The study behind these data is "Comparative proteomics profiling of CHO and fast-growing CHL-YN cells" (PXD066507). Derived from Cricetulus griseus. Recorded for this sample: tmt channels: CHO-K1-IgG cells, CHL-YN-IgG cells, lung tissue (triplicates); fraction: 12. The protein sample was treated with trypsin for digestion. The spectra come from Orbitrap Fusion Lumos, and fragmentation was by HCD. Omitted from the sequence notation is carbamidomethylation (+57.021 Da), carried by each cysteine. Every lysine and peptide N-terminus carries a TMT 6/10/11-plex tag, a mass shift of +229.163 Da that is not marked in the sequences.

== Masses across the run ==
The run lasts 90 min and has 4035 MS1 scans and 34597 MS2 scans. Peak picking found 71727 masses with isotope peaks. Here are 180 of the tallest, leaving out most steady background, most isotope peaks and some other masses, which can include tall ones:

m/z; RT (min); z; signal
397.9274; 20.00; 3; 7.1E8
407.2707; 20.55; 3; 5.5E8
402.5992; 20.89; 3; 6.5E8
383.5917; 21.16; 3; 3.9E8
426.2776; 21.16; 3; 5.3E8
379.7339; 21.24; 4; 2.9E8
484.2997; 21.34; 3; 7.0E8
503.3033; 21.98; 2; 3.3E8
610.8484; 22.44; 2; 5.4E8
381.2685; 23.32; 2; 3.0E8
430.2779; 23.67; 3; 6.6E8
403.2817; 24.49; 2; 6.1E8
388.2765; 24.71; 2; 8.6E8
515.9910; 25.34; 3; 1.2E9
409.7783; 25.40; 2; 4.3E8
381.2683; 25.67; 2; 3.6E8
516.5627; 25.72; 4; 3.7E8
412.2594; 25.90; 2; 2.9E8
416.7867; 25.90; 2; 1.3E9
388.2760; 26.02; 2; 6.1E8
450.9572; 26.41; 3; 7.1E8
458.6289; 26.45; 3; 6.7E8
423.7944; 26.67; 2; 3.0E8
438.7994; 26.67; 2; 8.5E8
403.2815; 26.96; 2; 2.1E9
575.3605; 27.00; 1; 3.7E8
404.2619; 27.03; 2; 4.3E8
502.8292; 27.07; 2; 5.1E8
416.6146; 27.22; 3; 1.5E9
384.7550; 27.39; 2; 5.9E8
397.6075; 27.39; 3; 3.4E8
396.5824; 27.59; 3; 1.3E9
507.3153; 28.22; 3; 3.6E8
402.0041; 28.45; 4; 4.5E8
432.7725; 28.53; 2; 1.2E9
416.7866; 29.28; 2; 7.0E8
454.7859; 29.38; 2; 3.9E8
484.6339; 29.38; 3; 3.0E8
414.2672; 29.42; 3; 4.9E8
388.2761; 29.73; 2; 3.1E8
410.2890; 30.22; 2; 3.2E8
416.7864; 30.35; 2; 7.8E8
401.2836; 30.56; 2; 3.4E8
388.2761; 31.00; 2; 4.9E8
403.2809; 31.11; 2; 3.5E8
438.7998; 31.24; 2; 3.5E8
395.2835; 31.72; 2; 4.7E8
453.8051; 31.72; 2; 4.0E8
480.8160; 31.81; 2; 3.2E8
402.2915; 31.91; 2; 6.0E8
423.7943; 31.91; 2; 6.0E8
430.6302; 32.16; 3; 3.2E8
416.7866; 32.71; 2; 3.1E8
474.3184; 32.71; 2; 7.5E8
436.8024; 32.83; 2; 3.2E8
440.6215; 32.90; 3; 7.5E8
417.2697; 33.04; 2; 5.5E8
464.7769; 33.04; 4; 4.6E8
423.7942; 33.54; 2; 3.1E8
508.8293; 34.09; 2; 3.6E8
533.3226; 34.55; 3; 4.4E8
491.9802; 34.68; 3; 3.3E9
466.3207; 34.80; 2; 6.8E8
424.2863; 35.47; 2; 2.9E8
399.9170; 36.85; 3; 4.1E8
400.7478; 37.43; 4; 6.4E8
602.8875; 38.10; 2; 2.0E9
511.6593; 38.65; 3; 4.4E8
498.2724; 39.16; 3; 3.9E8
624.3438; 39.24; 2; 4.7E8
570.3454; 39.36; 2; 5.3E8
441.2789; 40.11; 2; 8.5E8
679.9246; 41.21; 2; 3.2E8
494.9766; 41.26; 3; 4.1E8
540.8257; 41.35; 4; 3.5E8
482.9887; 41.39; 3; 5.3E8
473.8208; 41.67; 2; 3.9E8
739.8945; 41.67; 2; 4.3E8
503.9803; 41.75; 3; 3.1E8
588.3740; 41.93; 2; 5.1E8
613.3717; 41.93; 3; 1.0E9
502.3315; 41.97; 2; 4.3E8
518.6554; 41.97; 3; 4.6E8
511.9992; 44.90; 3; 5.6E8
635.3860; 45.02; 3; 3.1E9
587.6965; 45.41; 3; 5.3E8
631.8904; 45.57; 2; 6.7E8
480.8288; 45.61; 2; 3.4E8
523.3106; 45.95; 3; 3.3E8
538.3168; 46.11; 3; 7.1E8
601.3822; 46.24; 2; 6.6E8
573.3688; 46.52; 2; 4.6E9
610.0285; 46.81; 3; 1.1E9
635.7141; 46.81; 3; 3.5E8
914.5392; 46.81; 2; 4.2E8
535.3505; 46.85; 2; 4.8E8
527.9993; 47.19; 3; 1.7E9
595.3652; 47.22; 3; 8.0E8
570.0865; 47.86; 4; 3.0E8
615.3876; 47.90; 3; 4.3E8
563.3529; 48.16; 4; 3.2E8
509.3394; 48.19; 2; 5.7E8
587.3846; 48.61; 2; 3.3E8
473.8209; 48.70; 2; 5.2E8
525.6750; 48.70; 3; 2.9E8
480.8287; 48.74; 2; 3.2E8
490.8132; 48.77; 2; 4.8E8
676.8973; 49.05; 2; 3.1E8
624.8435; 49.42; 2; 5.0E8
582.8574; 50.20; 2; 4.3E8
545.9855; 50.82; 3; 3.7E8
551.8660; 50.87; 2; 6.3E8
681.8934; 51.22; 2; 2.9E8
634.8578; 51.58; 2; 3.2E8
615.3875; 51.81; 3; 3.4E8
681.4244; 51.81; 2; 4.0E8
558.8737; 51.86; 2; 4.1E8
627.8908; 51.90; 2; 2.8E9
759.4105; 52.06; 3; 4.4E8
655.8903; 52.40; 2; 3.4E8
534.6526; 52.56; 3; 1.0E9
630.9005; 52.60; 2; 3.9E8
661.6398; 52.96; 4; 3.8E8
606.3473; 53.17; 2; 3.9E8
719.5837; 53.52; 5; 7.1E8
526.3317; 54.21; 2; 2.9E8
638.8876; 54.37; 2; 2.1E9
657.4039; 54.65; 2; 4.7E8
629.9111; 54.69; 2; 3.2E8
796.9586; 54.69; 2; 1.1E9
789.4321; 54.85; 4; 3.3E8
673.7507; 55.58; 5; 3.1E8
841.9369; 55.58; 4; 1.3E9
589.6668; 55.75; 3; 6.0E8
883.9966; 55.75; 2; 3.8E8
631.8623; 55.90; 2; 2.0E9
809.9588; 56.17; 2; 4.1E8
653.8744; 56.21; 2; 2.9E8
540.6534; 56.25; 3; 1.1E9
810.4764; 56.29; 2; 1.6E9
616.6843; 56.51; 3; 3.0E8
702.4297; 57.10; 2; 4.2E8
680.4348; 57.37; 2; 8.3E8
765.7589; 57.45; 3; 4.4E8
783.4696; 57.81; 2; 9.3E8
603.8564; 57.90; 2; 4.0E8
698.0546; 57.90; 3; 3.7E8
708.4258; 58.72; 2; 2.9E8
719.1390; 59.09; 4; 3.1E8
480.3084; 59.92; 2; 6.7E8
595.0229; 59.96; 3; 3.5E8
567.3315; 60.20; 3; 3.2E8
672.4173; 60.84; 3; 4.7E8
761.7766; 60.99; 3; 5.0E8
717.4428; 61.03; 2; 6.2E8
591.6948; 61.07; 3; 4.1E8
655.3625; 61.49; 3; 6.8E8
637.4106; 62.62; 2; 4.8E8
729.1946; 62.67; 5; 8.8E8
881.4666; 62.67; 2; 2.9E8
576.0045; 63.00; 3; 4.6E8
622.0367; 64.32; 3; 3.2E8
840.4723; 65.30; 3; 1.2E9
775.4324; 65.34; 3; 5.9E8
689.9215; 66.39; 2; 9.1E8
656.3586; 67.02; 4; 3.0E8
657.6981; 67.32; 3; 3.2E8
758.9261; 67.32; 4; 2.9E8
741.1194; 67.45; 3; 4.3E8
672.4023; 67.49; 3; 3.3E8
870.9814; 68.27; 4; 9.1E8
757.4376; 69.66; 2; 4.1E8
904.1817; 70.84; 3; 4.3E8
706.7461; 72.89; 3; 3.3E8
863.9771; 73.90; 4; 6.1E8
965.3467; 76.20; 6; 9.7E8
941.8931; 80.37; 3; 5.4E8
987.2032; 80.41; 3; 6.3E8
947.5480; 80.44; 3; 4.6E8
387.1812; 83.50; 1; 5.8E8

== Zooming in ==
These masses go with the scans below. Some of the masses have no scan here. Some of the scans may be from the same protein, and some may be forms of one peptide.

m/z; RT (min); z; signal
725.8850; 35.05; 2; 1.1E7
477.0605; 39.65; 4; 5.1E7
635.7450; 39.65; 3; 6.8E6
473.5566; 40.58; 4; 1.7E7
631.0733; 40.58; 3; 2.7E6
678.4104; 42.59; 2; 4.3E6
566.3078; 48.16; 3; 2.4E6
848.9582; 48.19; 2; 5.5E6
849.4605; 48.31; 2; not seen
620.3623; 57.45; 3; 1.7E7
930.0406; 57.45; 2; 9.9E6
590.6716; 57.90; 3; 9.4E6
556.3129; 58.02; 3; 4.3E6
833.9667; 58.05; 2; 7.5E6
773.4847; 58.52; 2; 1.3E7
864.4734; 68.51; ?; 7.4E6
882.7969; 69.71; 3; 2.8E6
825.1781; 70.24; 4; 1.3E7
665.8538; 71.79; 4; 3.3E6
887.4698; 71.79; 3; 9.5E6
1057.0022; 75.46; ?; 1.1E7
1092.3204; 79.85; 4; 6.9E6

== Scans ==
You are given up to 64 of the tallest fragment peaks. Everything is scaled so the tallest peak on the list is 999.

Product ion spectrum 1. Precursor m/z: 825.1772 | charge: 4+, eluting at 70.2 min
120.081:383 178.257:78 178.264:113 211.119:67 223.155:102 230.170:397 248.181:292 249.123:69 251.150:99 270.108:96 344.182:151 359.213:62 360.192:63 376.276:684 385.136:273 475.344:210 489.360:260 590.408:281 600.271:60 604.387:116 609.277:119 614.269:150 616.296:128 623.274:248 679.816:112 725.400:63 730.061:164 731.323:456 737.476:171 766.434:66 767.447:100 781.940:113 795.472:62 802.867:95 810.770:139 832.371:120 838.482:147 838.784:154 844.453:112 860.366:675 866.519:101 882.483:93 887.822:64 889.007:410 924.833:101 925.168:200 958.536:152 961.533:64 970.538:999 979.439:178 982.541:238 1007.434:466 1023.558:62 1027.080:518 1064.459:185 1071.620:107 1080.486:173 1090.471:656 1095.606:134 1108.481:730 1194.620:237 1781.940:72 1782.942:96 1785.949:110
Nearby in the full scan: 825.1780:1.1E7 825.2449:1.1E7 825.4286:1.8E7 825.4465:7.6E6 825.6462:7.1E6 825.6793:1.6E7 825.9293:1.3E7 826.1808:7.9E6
Rank 1: unidentified

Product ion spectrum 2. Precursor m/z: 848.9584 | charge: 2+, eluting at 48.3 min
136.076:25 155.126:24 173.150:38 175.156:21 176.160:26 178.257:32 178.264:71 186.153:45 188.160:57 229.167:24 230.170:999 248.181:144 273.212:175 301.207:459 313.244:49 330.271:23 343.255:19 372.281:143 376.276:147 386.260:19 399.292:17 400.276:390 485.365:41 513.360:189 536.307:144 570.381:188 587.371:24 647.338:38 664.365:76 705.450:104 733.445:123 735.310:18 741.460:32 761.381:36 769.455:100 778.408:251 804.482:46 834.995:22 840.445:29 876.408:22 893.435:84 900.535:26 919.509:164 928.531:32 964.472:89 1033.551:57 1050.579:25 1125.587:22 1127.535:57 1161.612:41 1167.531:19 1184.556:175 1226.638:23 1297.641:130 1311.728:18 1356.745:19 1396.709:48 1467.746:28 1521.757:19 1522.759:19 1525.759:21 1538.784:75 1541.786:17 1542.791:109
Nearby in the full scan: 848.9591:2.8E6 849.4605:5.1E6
Rank 1: AVLGYADNQCK
Reliability: near certain
Lower-ranked matches: none in contention
From: Glyoxalase domain-containing protein 4 (Glod4, G3HTG9)
Fragment assignments: immonium Y at 136.08, tag ion at 230.17, a1+ at 273.21, b1+ at 301.21, a2+ at 372.28, y1+ at 376.28, b2+ at 400.28, a3+ at 485.37, b3+ at 513.36, y2+ at 536.31, b4+ at 570.38, y3-NH3+ at 647.34, y3+ at 664.37, a5+ at 705.45, b5+ at 733.45, y4-NH3+ at 761.38, y4+ at 778.41, b6+ at 804.48, precursor-NH3++ at 840.45, y5-NH3+ at 876.41, y5+ at 893.44, b7+ at 919.51, y6+ at 964.47, b8+ at 1033.55, y7+ at 1127.54, b9+ at 1161.61, y8-NH3+ at 1167.53, y8+ at 1184.56, y9+ at 1297.64, y10+ at 1396.71

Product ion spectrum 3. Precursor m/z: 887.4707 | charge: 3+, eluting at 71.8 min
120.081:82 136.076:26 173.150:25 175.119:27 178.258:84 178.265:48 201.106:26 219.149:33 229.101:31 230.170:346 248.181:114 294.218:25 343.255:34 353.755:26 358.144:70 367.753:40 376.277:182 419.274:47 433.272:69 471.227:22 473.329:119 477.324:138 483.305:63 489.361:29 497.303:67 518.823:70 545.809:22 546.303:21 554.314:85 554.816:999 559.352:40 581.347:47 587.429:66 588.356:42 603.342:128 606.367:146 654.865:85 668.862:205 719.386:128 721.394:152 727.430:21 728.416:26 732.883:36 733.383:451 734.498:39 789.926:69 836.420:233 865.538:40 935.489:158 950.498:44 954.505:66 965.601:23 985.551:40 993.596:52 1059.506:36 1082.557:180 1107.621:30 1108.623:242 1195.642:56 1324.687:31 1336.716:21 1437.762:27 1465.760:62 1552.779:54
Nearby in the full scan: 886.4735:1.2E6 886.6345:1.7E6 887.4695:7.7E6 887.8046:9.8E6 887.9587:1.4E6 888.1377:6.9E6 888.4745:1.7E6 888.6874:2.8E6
Rank 1: KFMQDPMEIFVDDETK
Reliability: near certain
Lower-ranked matches: none in contention
From: RNA helicase (Ddx39b, A0A9J7EX36)
Fragment assignments: immonium F at 120.08, int PM-CO at 201.11, int PM at 229.10, tag ion at 230.17, b1++ at 294.22, int PME at 358.14, b2++ at 367.75, y1+ at 376.28, b3++ at 433.27, int PMEI at 471.23, y2+ at 477.32, b4++ at 497.30, b5-H2O++ at 545.81, b5-NH3++ at 546.30, b5++ at 554.82, b1+ at 587.43, y3-H2O+ at 588.36, b6++ at 603.34, y3+ at 606.37, b7++ at 668.86, y4+ at 721.39, b8++ at 733.38, b2+ at 734.50, b9++ at 789.93, y5+ at 836.42, b3+ at 865.54, y6+ at 935.49, a4+ at 965.60, b4+ at 993.60, y7+ at 1082.56, b5+ at 1108.62, y8+ at 1195.64, y9+ at 1324.69, b7+ at 1336.72, a8+ at 1437.76, b8+ at 1465.76, y11+ at 1552.78

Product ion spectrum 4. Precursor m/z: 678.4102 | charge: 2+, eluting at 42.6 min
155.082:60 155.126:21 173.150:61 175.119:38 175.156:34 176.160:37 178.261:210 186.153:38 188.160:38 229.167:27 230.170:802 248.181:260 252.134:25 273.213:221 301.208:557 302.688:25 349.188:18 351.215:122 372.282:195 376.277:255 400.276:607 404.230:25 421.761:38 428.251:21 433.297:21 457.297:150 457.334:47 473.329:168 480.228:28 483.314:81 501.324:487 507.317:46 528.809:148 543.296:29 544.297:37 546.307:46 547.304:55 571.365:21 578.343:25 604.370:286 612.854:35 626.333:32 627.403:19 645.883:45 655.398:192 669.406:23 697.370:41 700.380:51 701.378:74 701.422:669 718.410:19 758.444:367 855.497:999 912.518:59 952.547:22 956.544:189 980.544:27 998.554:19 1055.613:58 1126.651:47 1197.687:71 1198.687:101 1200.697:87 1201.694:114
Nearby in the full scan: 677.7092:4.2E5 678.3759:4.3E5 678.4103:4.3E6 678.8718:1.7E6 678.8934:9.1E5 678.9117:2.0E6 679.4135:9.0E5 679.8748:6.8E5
Rank 1: AVTPGPPMK
Reliability: near certain
Lower-ranked matches: none in contention
From: NADH dehydrogenase [ubiquinone] 1 alpha subcomplex subunit 7 (Ndufa7, G3I5R3)
Fragment assignments: int PG at 155.08, tag ion at 230.17, int PGP at 252.13, a1+ at 273.21, b1+ at 301.21, int PGPP at 349.19, y4++ at 351.22, a2+ at 372.28, y1+ at 376.28, b2+ at 400.28, y6++ at 428.25, a3+ at 473.33, int PGPPM at 480.23, b3-H2O+ at 483.31, b3+ at 501.32, y2+ at 507.32, y3+ at 604.37, a5+ at 627.40, b5+ at 655.40, precursor-H2O++ at 669.41, y4+ at 701.42, y5+ at 758.44, y6+ at 855.50, a8+ at 952.55, y7+ at 956.54, b8+ at 980.54, y8+ at 1055.61

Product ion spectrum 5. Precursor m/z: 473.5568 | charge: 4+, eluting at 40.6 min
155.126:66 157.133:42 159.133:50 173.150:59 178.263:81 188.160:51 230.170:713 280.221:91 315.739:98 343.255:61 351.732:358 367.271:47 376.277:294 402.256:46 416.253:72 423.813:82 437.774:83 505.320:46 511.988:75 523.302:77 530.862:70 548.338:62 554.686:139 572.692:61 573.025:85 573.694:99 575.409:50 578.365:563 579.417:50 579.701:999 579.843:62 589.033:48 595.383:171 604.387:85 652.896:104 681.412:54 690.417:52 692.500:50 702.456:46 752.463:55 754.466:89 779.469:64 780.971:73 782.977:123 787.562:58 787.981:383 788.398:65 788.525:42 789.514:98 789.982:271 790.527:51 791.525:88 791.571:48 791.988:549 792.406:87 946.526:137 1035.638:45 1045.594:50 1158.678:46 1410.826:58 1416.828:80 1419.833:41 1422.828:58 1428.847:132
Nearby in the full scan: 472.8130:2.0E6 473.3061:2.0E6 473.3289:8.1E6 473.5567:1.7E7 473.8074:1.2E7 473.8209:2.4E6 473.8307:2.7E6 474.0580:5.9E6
Rank 1: KDEDVLKK
Reliability: near certain
Lower-ranked matches: none in contention
From: a variant or close relative of RNA helicase (Ddx39b, A0A9J7EX36)
Fragment assignments: tag ion at 230.17, b2++ at 351.73, y2++ at 367.27, y1+ at 376.28, b3++ at 416.25, y3++ at 423.81, b5++ at 523.30, y5++ at 530.86, b6++ at 579.84, y6++ at 595.38, y7++ at 652.90, b2+ at 702.46, b4+ at 946.53, b5+ at 1045.59, b6+ at 1158.68

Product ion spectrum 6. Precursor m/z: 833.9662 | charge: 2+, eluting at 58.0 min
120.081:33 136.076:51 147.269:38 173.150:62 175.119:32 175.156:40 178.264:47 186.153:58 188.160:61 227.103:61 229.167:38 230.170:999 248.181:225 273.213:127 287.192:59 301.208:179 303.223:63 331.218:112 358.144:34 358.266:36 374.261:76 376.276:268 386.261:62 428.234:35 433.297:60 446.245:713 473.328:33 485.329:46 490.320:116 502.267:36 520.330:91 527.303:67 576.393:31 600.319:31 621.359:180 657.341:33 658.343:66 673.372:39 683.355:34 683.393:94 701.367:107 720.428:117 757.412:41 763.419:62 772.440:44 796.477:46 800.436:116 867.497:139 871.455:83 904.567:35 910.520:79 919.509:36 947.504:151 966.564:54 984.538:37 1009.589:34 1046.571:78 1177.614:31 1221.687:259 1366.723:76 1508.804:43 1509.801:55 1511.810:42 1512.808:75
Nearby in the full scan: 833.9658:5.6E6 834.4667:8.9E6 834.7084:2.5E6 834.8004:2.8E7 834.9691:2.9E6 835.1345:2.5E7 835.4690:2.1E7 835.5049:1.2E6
Rank 1: TDPGTVFVMNK
Reliability: near certain
Lower-ranked matches: none in contention
From: Large ribosomal subunit protein mL39 (Mrpl39, A0A9J7K8K4)
Fragment assignments: immonium F at 120.08, tag ion at 230.17, a1+ at 303.22, b1+ at 331.22, y1-H2O+ at 358.27, y1+ at 376.28, b2-H2O+ at 428.23, b2+ at 446.25, y2+ at 490.32, int PGTVF at 502.27, b4+ at 600.32, y3+ at 621.36, a5+ at 673.37, b5-H2O+ at 683.36, b5+ at 701.37, y4+ at 720.43, a6+ at 772.44, b6+ at 800.44, y5+ at 867.50, a7+ at 919.51, b7+ at 947.50, y6+ at 966.56, b8+ at 1046.57, b9+ at 1177.61, y9+ at 1221.69

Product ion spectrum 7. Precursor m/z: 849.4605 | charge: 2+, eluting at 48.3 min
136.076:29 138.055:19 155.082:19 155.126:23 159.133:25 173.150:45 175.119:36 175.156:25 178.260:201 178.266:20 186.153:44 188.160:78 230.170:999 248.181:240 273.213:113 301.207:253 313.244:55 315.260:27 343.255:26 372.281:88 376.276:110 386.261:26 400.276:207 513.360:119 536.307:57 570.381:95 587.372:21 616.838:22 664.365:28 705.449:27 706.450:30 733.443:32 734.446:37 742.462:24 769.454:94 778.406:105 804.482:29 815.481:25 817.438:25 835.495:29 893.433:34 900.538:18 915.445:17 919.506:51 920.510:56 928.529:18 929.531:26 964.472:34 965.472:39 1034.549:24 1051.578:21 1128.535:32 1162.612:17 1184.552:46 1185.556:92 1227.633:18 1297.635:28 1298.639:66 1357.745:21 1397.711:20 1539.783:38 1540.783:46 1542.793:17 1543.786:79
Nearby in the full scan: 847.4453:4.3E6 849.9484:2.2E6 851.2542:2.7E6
Rank 1: AVLGYADNQCK with an M+1 precursor
Reliability: near certain
Lower-ranked matches: none in contention
From: Glyoxalase domain-containing protein 4 (Glod4, G3HTG9)
Fragment assignments: immonium Y at 136.08, tag ion at 230.17, a1+ at 273.21, b1+ at 301.21, a2+ at 372.28, y1+ at 376.28, b2+ at 400.28, b3+ at 513.36, y2+ at 536.31, b4+ at 570.38, y3+ at 664.37, a5+ at 705.45, a5+ iso1 at 706.45, b5+ at 733.44, b5+ iso1 at 734.45, y4+ at 778.41, b6+ at 804.48, y5+ at 893.43, b7+ at 919.51, b7+ iso1 at 920.51, y6+ at 964.47, y6+ iso1 at 965.47, y8+ at 1184.55, y8+ iso1 at 1185.56, y9+ at 1297.64, y9+ iso1 at 1298.64

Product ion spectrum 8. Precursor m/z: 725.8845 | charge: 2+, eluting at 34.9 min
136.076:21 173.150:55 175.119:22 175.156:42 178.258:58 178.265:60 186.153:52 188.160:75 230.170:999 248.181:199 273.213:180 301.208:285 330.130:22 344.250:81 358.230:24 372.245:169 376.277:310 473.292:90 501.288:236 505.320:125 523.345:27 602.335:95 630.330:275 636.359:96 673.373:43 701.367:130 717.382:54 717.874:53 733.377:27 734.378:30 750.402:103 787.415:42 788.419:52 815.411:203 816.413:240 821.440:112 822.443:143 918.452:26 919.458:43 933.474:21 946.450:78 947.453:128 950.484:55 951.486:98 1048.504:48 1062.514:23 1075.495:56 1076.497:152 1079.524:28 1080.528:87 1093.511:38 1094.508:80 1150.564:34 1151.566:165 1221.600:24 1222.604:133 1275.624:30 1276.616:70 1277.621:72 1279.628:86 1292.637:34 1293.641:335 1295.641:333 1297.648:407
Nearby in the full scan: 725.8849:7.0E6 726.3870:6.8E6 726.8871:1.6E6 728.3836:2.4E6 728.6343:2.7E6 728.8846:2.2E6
Rank 1: AAEEANMEK
Reliability: near certain
Lower-ranked matches: none in contention
From: LIM domain and actin binding 1 (Lima1, G3HX69)
Fragment assignments: tag ion at 230.17, a1+ at 273.21, b1+ at 301.21, int AEE at 330.13, a2+ at 344.25, b2+ at 372.25, y1+ at 376.28, a3+ at 473.29, b3+ at 501.29, y2+ at 505.32, a4+ at 602.34, b4+ at 630.33, y3+ at 636.36, a5+ at 673.37, b5+ at 701.37, y4-NH3+ at 733.38, y4+ at 750.40, a6+ at 787.42, b6+ at 815.41, y5+ at 821.44, a7+ at 918.45, b7+ at 946.45, y6+ at 950.48, b8+ at 1075.50, y7+ at 1079.52, y8+ at 1150.56

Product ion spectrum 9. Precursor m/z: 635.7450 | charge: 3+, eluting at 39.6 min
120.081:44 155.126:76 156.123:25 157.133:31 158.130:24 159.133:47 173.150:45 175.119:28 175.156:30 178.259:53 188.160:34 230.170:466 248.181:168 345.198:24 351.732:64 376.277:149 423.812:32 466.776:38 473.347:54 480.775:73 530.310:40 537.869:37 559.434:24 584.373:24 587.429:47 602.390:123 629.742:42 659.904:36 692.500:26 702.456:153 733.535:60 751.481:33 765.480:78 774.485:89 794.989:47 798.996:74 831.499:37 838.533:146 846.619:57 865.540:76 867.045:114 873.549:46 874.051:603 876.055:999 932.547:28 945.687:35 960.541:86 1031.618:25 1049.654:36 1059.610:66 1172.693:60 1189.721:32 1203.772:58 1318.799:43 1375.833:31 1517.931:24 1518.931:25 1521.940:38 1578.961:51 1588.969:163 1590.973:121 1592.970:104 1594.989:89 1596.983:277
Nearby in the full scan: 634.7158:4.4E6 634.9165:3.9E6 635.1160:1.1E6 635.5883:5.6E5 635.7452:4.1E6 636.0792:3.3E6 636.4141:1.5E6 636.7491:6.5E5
Rank 1: KDEEVLKK
Reliability: near certain
Lower-ranked matches: none in contention
From: RNA helicase (Ddx39b, A0A9J7EX36)
Fragment assignments: tag ion at 230.17, b2++ at 351.73, y1+ at 376.28, y3++ at 423.81, y4++ at 473.35, b4++ at 480.78, b5++ at 530.31, y5++ at 537.87, a1+ at 559.43, b1+ at 587.43, y6++ at 602.39, precursor-H2O+++ at 629.74, y7++ at 659.90, b2+ at 702.46, y2+ at 733.54, b7++ at 765.48, b3+ at 831.50, y3+ at 846.62, a4+ at 932.55, y4+ at 945.69, b4+ at 960.54, a5+ at 1031.62, b5+ at 1059.61, b6+ at 1172.69, y6+ at 1203.77, y7+ at 1318.80

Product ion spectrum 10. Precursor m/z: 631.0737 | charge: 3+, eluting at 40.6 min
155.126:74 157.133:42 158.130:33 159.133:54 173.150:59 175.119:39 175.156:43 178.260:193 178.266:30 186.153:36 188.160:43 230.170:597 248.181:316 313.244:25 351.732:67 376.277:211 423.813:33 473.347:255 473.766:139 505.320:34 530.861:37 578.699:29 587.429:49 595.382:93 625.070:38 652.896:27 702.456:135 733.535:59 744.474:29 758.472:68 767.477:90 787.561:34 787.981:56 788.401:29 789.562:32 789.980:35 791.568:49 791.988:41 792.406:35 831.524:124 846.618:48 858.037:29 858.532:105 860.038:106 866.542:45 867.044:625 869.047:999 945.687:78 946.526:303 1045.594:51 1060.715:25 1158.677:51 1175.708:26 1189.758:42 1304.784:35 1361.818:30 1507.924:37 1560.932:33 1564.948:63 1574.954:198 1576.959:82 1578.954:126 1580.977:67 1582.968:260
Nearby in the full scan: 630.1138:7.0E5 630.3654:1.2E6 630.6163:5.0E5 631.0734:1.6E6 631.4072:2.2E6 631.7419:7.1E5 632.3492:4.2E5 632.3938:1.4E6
Same neutral mass as scan 5, in a different charge state and at about the same time. Shared peaks include scan 5's b4+, b5+, b6+, y1+, y3++, y5++, y6++ and y7++.
Rank 1: KDEDVLKK
Reliability: near certain
Lower-ranked matches: none in contention
From: a variant or close relative of RNA helicase (Ddx39b, A0A9J7EX36)
Fragment assignments: tag ion at 230.17, b2++ at 351.73, y1+ at 376.28, y3++ at 423.81, y4++ at 473.35, b4++ at 473.77, y5++ at 530.86, b1+ at 587.43, y6++ at 595.38, precursor-H2O+++ at 625.07, y7++ at 652.90, b2+ at 702.46, y2+ at 733.54, b7++ at 758.47, y3+ at 846.62, y4+ at 945.69, b4+ at 946.53, b5+ at 1045.59, y5+ at 1060.72, b6+ at 1158.68, y6+ at 1189.76, y7+ at 1304.78

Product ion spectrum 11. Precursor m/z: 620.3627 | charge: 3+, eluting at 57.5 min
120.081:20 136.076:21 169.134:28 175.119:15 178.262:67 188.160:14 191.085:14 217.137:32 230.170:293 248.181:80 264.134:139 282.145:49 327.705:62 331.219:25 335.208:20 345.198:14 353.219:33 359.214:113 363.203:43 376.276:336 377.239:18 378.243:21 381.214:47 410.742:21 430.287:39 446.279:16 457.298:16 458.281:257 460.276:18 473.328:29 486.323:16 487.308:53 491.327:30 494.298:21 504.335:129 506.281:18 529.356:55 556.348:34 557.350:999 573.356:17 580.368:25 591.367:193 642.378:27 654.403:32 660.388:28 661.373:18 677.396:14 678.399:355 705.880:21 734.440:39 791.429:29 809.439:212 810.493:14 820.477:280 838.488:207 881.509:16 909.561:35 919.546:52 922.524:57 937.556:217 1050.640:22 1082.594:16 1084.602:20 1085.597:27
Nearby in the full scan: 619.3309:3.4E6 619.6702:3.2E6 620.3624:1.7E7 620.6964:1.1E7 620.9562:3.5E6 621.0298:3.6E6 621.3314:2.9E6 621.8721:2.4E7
Rank 1: EVVPPSVIMSSQK
Reliability: near certain
Lower-ranked matches: none in contention
From: NADH dehydrogenase [ubiquinone] 1 alpha subcomplex subunit 7 (Ndufa7, G3I5R3)
Fragment assignments: tag ion at 230.17, int PPS-H2O at 264.13, int PPS at 282.15, a1+ at 331.22, b1+ at 359.21, y1+ at 376.28, int VPPS at 381.21, a2+ at 430.29, b2+ at 458.28, y2-H2O+ at 486.32, y2-NH3+ at 487.31, int PPSVI at 494.30, y2+ at 504.34, a3+ at 529.36, b3+ at 557.35, y3-H2O+ at 573.36, y3+ at 591.37, b4+ at 654.40, y4-H2O+ at 660.39, y4-NH3+ at 661.37, y4+ at 678.40, y5-H2O+ at 791.43, y5+ at 809.44, a6+ at 810.49, b6-H2O+ at 820.48, b6+ at 838.49, a7+ at 909.56, b7-H2O+ at 919.55, y6+ at 922.52, b7+ at 937.56, b8+ at 1050.64

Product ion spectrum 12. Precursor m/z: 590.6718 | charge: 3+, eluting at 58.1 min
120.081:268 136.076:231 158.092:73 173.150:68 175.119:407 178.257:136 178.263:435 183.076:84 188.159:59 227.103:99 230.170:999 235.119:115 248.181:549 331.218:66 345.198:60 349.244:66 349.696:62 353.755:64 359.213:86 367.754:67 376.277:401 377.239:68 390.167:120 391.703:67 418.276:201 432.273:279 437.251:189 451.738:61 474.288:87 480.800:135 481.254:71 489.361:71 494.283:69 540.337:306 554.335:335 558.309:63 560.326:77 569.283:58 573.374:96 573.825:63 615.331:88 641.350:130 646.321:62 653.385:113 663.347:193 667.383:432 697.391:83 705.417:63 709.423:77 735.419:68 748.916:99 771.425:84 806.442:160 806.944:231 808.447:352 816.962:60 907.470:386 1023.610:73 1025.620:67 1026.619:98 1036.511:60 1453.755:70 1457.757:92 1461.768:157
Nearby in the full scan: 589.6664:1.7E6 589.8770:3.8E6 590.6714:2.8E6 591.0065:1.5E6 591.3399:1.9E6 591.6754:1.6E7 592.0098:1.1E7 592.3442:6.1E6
Rank 1: FKEPFPEYVR
Reliability: near certain
Lower-ranked matches: none in contention
From: RNA-binding protein NOB1 (A0A8C2LNC0)
Fragment assignments: immonium F at 120.08, immonium Y at 136.08, y1-NH3+ at 158.09, y1+ at 175.12, tag ion at 230.17, a1+ at 349.24, b2++ at 367.75, b1+ at 377.24, int PEY at 390.17, b3++ at 432.27, y3+ at 437.25, b4++ at 480.80, b5++ at 554.34, y5-NH3+ at 646.32, y5+ at 663.35, b7++ at 667.38, y9++ at 697.39, b8++ at 748.92, y7+ at 907.47, y8+ at 1036.51

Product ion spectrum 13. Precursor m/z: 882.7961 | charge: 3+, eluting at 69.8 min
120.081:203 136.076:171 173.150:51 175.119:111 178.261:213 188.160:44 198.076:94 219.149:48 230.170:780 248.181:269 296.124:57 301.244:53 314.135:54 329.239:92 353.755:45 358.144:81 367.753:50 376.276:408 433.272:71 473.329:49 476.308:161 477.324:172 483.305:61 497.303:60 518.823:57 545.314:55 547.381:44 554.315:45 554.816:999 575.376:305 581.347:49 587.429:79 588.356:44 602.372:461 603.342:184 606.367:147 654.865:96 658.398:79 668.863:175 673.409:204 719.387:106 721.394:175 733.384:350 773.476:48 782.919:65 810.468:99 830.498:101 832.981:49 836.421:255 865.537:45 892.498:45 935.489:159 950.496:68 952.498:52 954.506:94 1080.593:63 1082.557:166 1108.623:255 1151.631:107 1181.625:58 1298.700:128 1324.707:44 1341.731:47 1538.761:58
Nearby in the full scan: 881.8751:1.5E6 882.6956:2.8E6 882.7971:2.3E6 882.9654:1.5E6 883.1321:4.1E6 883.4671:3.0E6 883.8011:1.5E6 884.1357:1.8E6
Rank 1: KFMQDPMEVFVDDETK
Reliability: near certain
Lower-ranked matches: none in contention
From: a variant or close relative of RNA helicase (Ddx39b, A0A9J7EX36)
Fragment assignments: immonium F at 120.08, tag ion at 230.17, int PME at 358.14, b2++ at 367.75, y1+ at 376.28, b3++ at 433.27, y2+ at 477.32, b4++ at 497.30, b5++ at 554.82, b1+ at 587.43, y3-H2O+ at 588.36, b6++ at 603.34, y3+ at 606.37, b7++ at 668.86, y4+ at 721.39, b8++ at 733.38, b9++ at 782.92, y5+ at 836.42, b3+ at 865.54, y6+ at 935.49, y7+ at 1082.56, b5+ at 1108.62, y8+ at 1181.63, y11+ at 1538.76
Looks chimeric with: VFVPTGYSAFPSEILHAPEK (3+, m/z 883.16): b2+ at 476.31, b3+ at 575.38, y3+ at 602.37, y4+ at 673.41, b5+ at 773.48, y5+ at 810.47, b6+ at 830.50, b8+ at 1080.59, b9+ at 1151.63, b10+ at 1298.70

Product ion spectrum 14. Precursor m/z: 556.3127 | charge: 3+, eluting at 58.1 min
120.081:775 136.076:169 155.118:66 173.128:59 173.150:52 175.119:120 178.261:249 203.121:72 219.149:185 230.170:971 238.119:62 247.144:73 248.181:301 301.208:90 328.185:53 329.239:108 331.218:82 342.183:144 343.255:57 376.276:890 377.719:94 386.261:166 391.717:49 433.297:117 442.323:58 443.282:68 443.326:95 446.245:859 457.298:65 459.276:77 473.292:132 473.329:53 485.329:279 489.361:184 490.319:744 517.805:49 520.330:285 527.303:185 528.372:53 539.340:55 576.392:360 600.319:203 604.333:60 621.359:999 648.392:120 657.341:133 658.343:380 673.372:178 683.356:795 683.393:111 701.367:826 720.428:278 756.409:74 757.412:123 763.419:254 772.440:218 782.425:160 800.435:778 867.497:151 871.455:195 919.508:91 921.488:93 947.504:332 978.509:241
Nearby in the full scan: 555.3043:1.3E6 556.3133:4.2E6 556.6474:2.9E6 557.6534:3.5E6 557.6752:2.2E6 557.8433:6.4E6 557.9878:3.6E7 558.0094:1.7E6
Same neutral mass as scan 6, at another charge and at about the same time. Shared peaks include that scan's b5+, b6+, b7+, y1+, y2+, y3+, y4+ and y5+.
Rank 1: TDPGTVFVMNK
Reliability: near certain
Lower-ranked matches: none in contention
From: Large ribosomal subunit protein mL39 (Mrpl39, A0A9J7K8K4)
Fragment assignments: immonium F at 120.08, int VF-CO at 219.15, tag ion at 230.17, int VF at 247.14, b1+ at 331.22, y1+ at 376.28, b2+ at 446.25, y2-NH3+ at 473.29, y2+ at 490.32, b4+ at 600.32, y3-NH3+ at 604.33, y3+ at 621.36, a5+ at 673.37, b5-H2O+ at 683.36, b5+ at 701.37, y4+ at 720.43, a6+ at 772.44, b6-H2O+ at 782.43, b6+ at 800.44, y5+ at 867.50, a7+ at 919.51, b7+ at 947.50

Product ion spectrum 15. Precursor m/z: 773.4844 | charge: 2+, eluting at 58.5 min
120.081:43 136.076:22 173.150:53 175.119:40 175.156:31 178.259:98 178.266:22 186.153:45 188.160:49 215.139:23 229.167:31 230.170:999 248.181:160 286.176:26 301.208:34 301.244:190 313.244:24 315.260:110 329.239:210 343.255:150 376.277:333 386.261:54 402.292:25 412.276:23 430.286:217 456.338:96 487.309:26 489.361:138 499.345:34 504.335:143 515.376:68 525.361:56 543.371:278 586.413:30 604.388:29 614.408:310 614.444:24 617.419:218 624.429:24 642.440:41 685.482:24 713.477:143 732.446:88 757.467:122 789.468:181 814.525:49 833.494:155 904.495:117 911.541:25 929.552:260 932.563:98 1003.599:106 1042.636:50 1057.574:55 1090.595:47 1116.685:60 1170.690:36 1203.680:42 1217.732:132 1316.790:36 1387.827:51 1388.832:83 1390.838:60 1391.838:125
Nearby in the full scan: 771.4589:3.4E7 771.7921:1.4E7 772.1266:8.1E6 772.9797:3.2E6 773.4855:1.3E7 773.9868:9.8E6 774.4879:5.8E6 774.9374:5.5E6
Rank 1: VTLAVTDIQK
Reliability: near certain
Lower-ranked matches: none in contention
From: Glyoxalase domain-containing protein 4 (Glod4, G3HTG9)
Fragment assignments: int TL at 215.14, tag ion at 230.17, int TLA at 286.18, a1+ at 301.24, b1+ at 329.24, y1+ at 376.28, a2+ at 402.29, b2-H2O+ at 412.28, b2+ at 430.29, y2-NH3+ at 487.31, y2+ at 504.34, a3+ at 515.38, b3-H2O+ at 525.36, b3+ at 543.37, a4+ at 586.41, b4+ at 614.41, y3+ at 617.42, a5+ at 685.48, b5+ at 713.48, y4+ at 732.45, b6+ at 814.53, y5+ at 833.49, b7-H2O+ at 911.54, b7+ at 929.55, y6+ at 932.56, y7+ at 1003.60, b8+ at 1042.64, y8+ at 1116.69, b9+ at 1170.69, y9+ at 1217.73

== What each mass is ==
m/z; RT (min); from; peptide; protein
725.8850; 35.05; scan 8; AAEEANMEK; Lima1
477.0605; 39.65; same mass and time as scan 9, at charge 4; KDEEVLKK; Ddx39b
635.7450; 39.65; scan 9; KDEEVLKK; Ddx39b
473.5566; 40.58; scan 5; KDEDVLKK; a variant or close relative of Ddx39b
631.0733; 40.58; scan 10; KDEDVLKK; a variant or close relative of Ddx39b
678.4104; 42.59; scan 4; AVTPGPPMK; Ndufa7
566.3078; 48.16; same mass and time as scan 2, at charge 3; AVLGYADNQCK; Glod4
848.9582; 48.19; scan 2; AVLGYADNQCK; Glod4
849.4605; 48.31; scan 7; AVLGYADNQCK with an M+1 precursor; Glod4
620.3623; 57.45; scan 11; EVVPPSVIMSSQK; Ndufa7
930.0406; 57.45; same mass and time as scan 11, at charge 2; EVVPPSVIMSSQK; Ndufa7
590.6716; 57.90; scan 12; FKEPFPEYVR; RNA-binding protein NOB1 (A0A8C2LNC0)
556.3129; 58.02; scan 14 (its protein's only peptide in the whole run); TDPGTVFVMNK; Mrpl39 (rests on one peptide)
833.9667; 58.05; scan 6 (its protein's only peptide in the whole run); TDPGTVFVMNK; Mrpl39 (rests on one peptide)
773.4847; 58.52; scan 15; VTLAVTDIQK; Glod4
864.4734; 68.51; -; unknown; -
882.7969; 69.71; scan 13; KFMQDPMEVFVDDETK; a variant or close relative of Ddx39b
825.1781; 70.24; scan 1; unknown; -
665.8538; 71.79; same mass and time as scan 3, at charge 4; KFMQDPMEIFVDDETK; Ddx39b
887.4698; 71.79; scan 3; KFMQDPMEIFVDDETK; Ddx39b
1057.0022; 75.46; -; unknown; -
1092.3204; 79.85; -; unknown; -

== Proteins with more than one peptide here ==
- Scans 2, 7 and 15: 2 peptides of Glyoxalase domain-containing protein 4 (Glod4, G3HTG9). These scans cover residues 141-150 and 173-183 of its 298 residues.
- Scans 3, 5, 9, 10 and 13: 4 peptides of RNA helicase (Ddx39b, A0A9J7EX36) or of its close relatives.
- Scans 4 and 11: 2 peptides of NADH dehydrogenase [ubiquinone] 1 alpha subcomplex subunit 7 (Ndufa7, G3I5R3). These scans cover residues 62-74 and 94-102 of its 113 residues.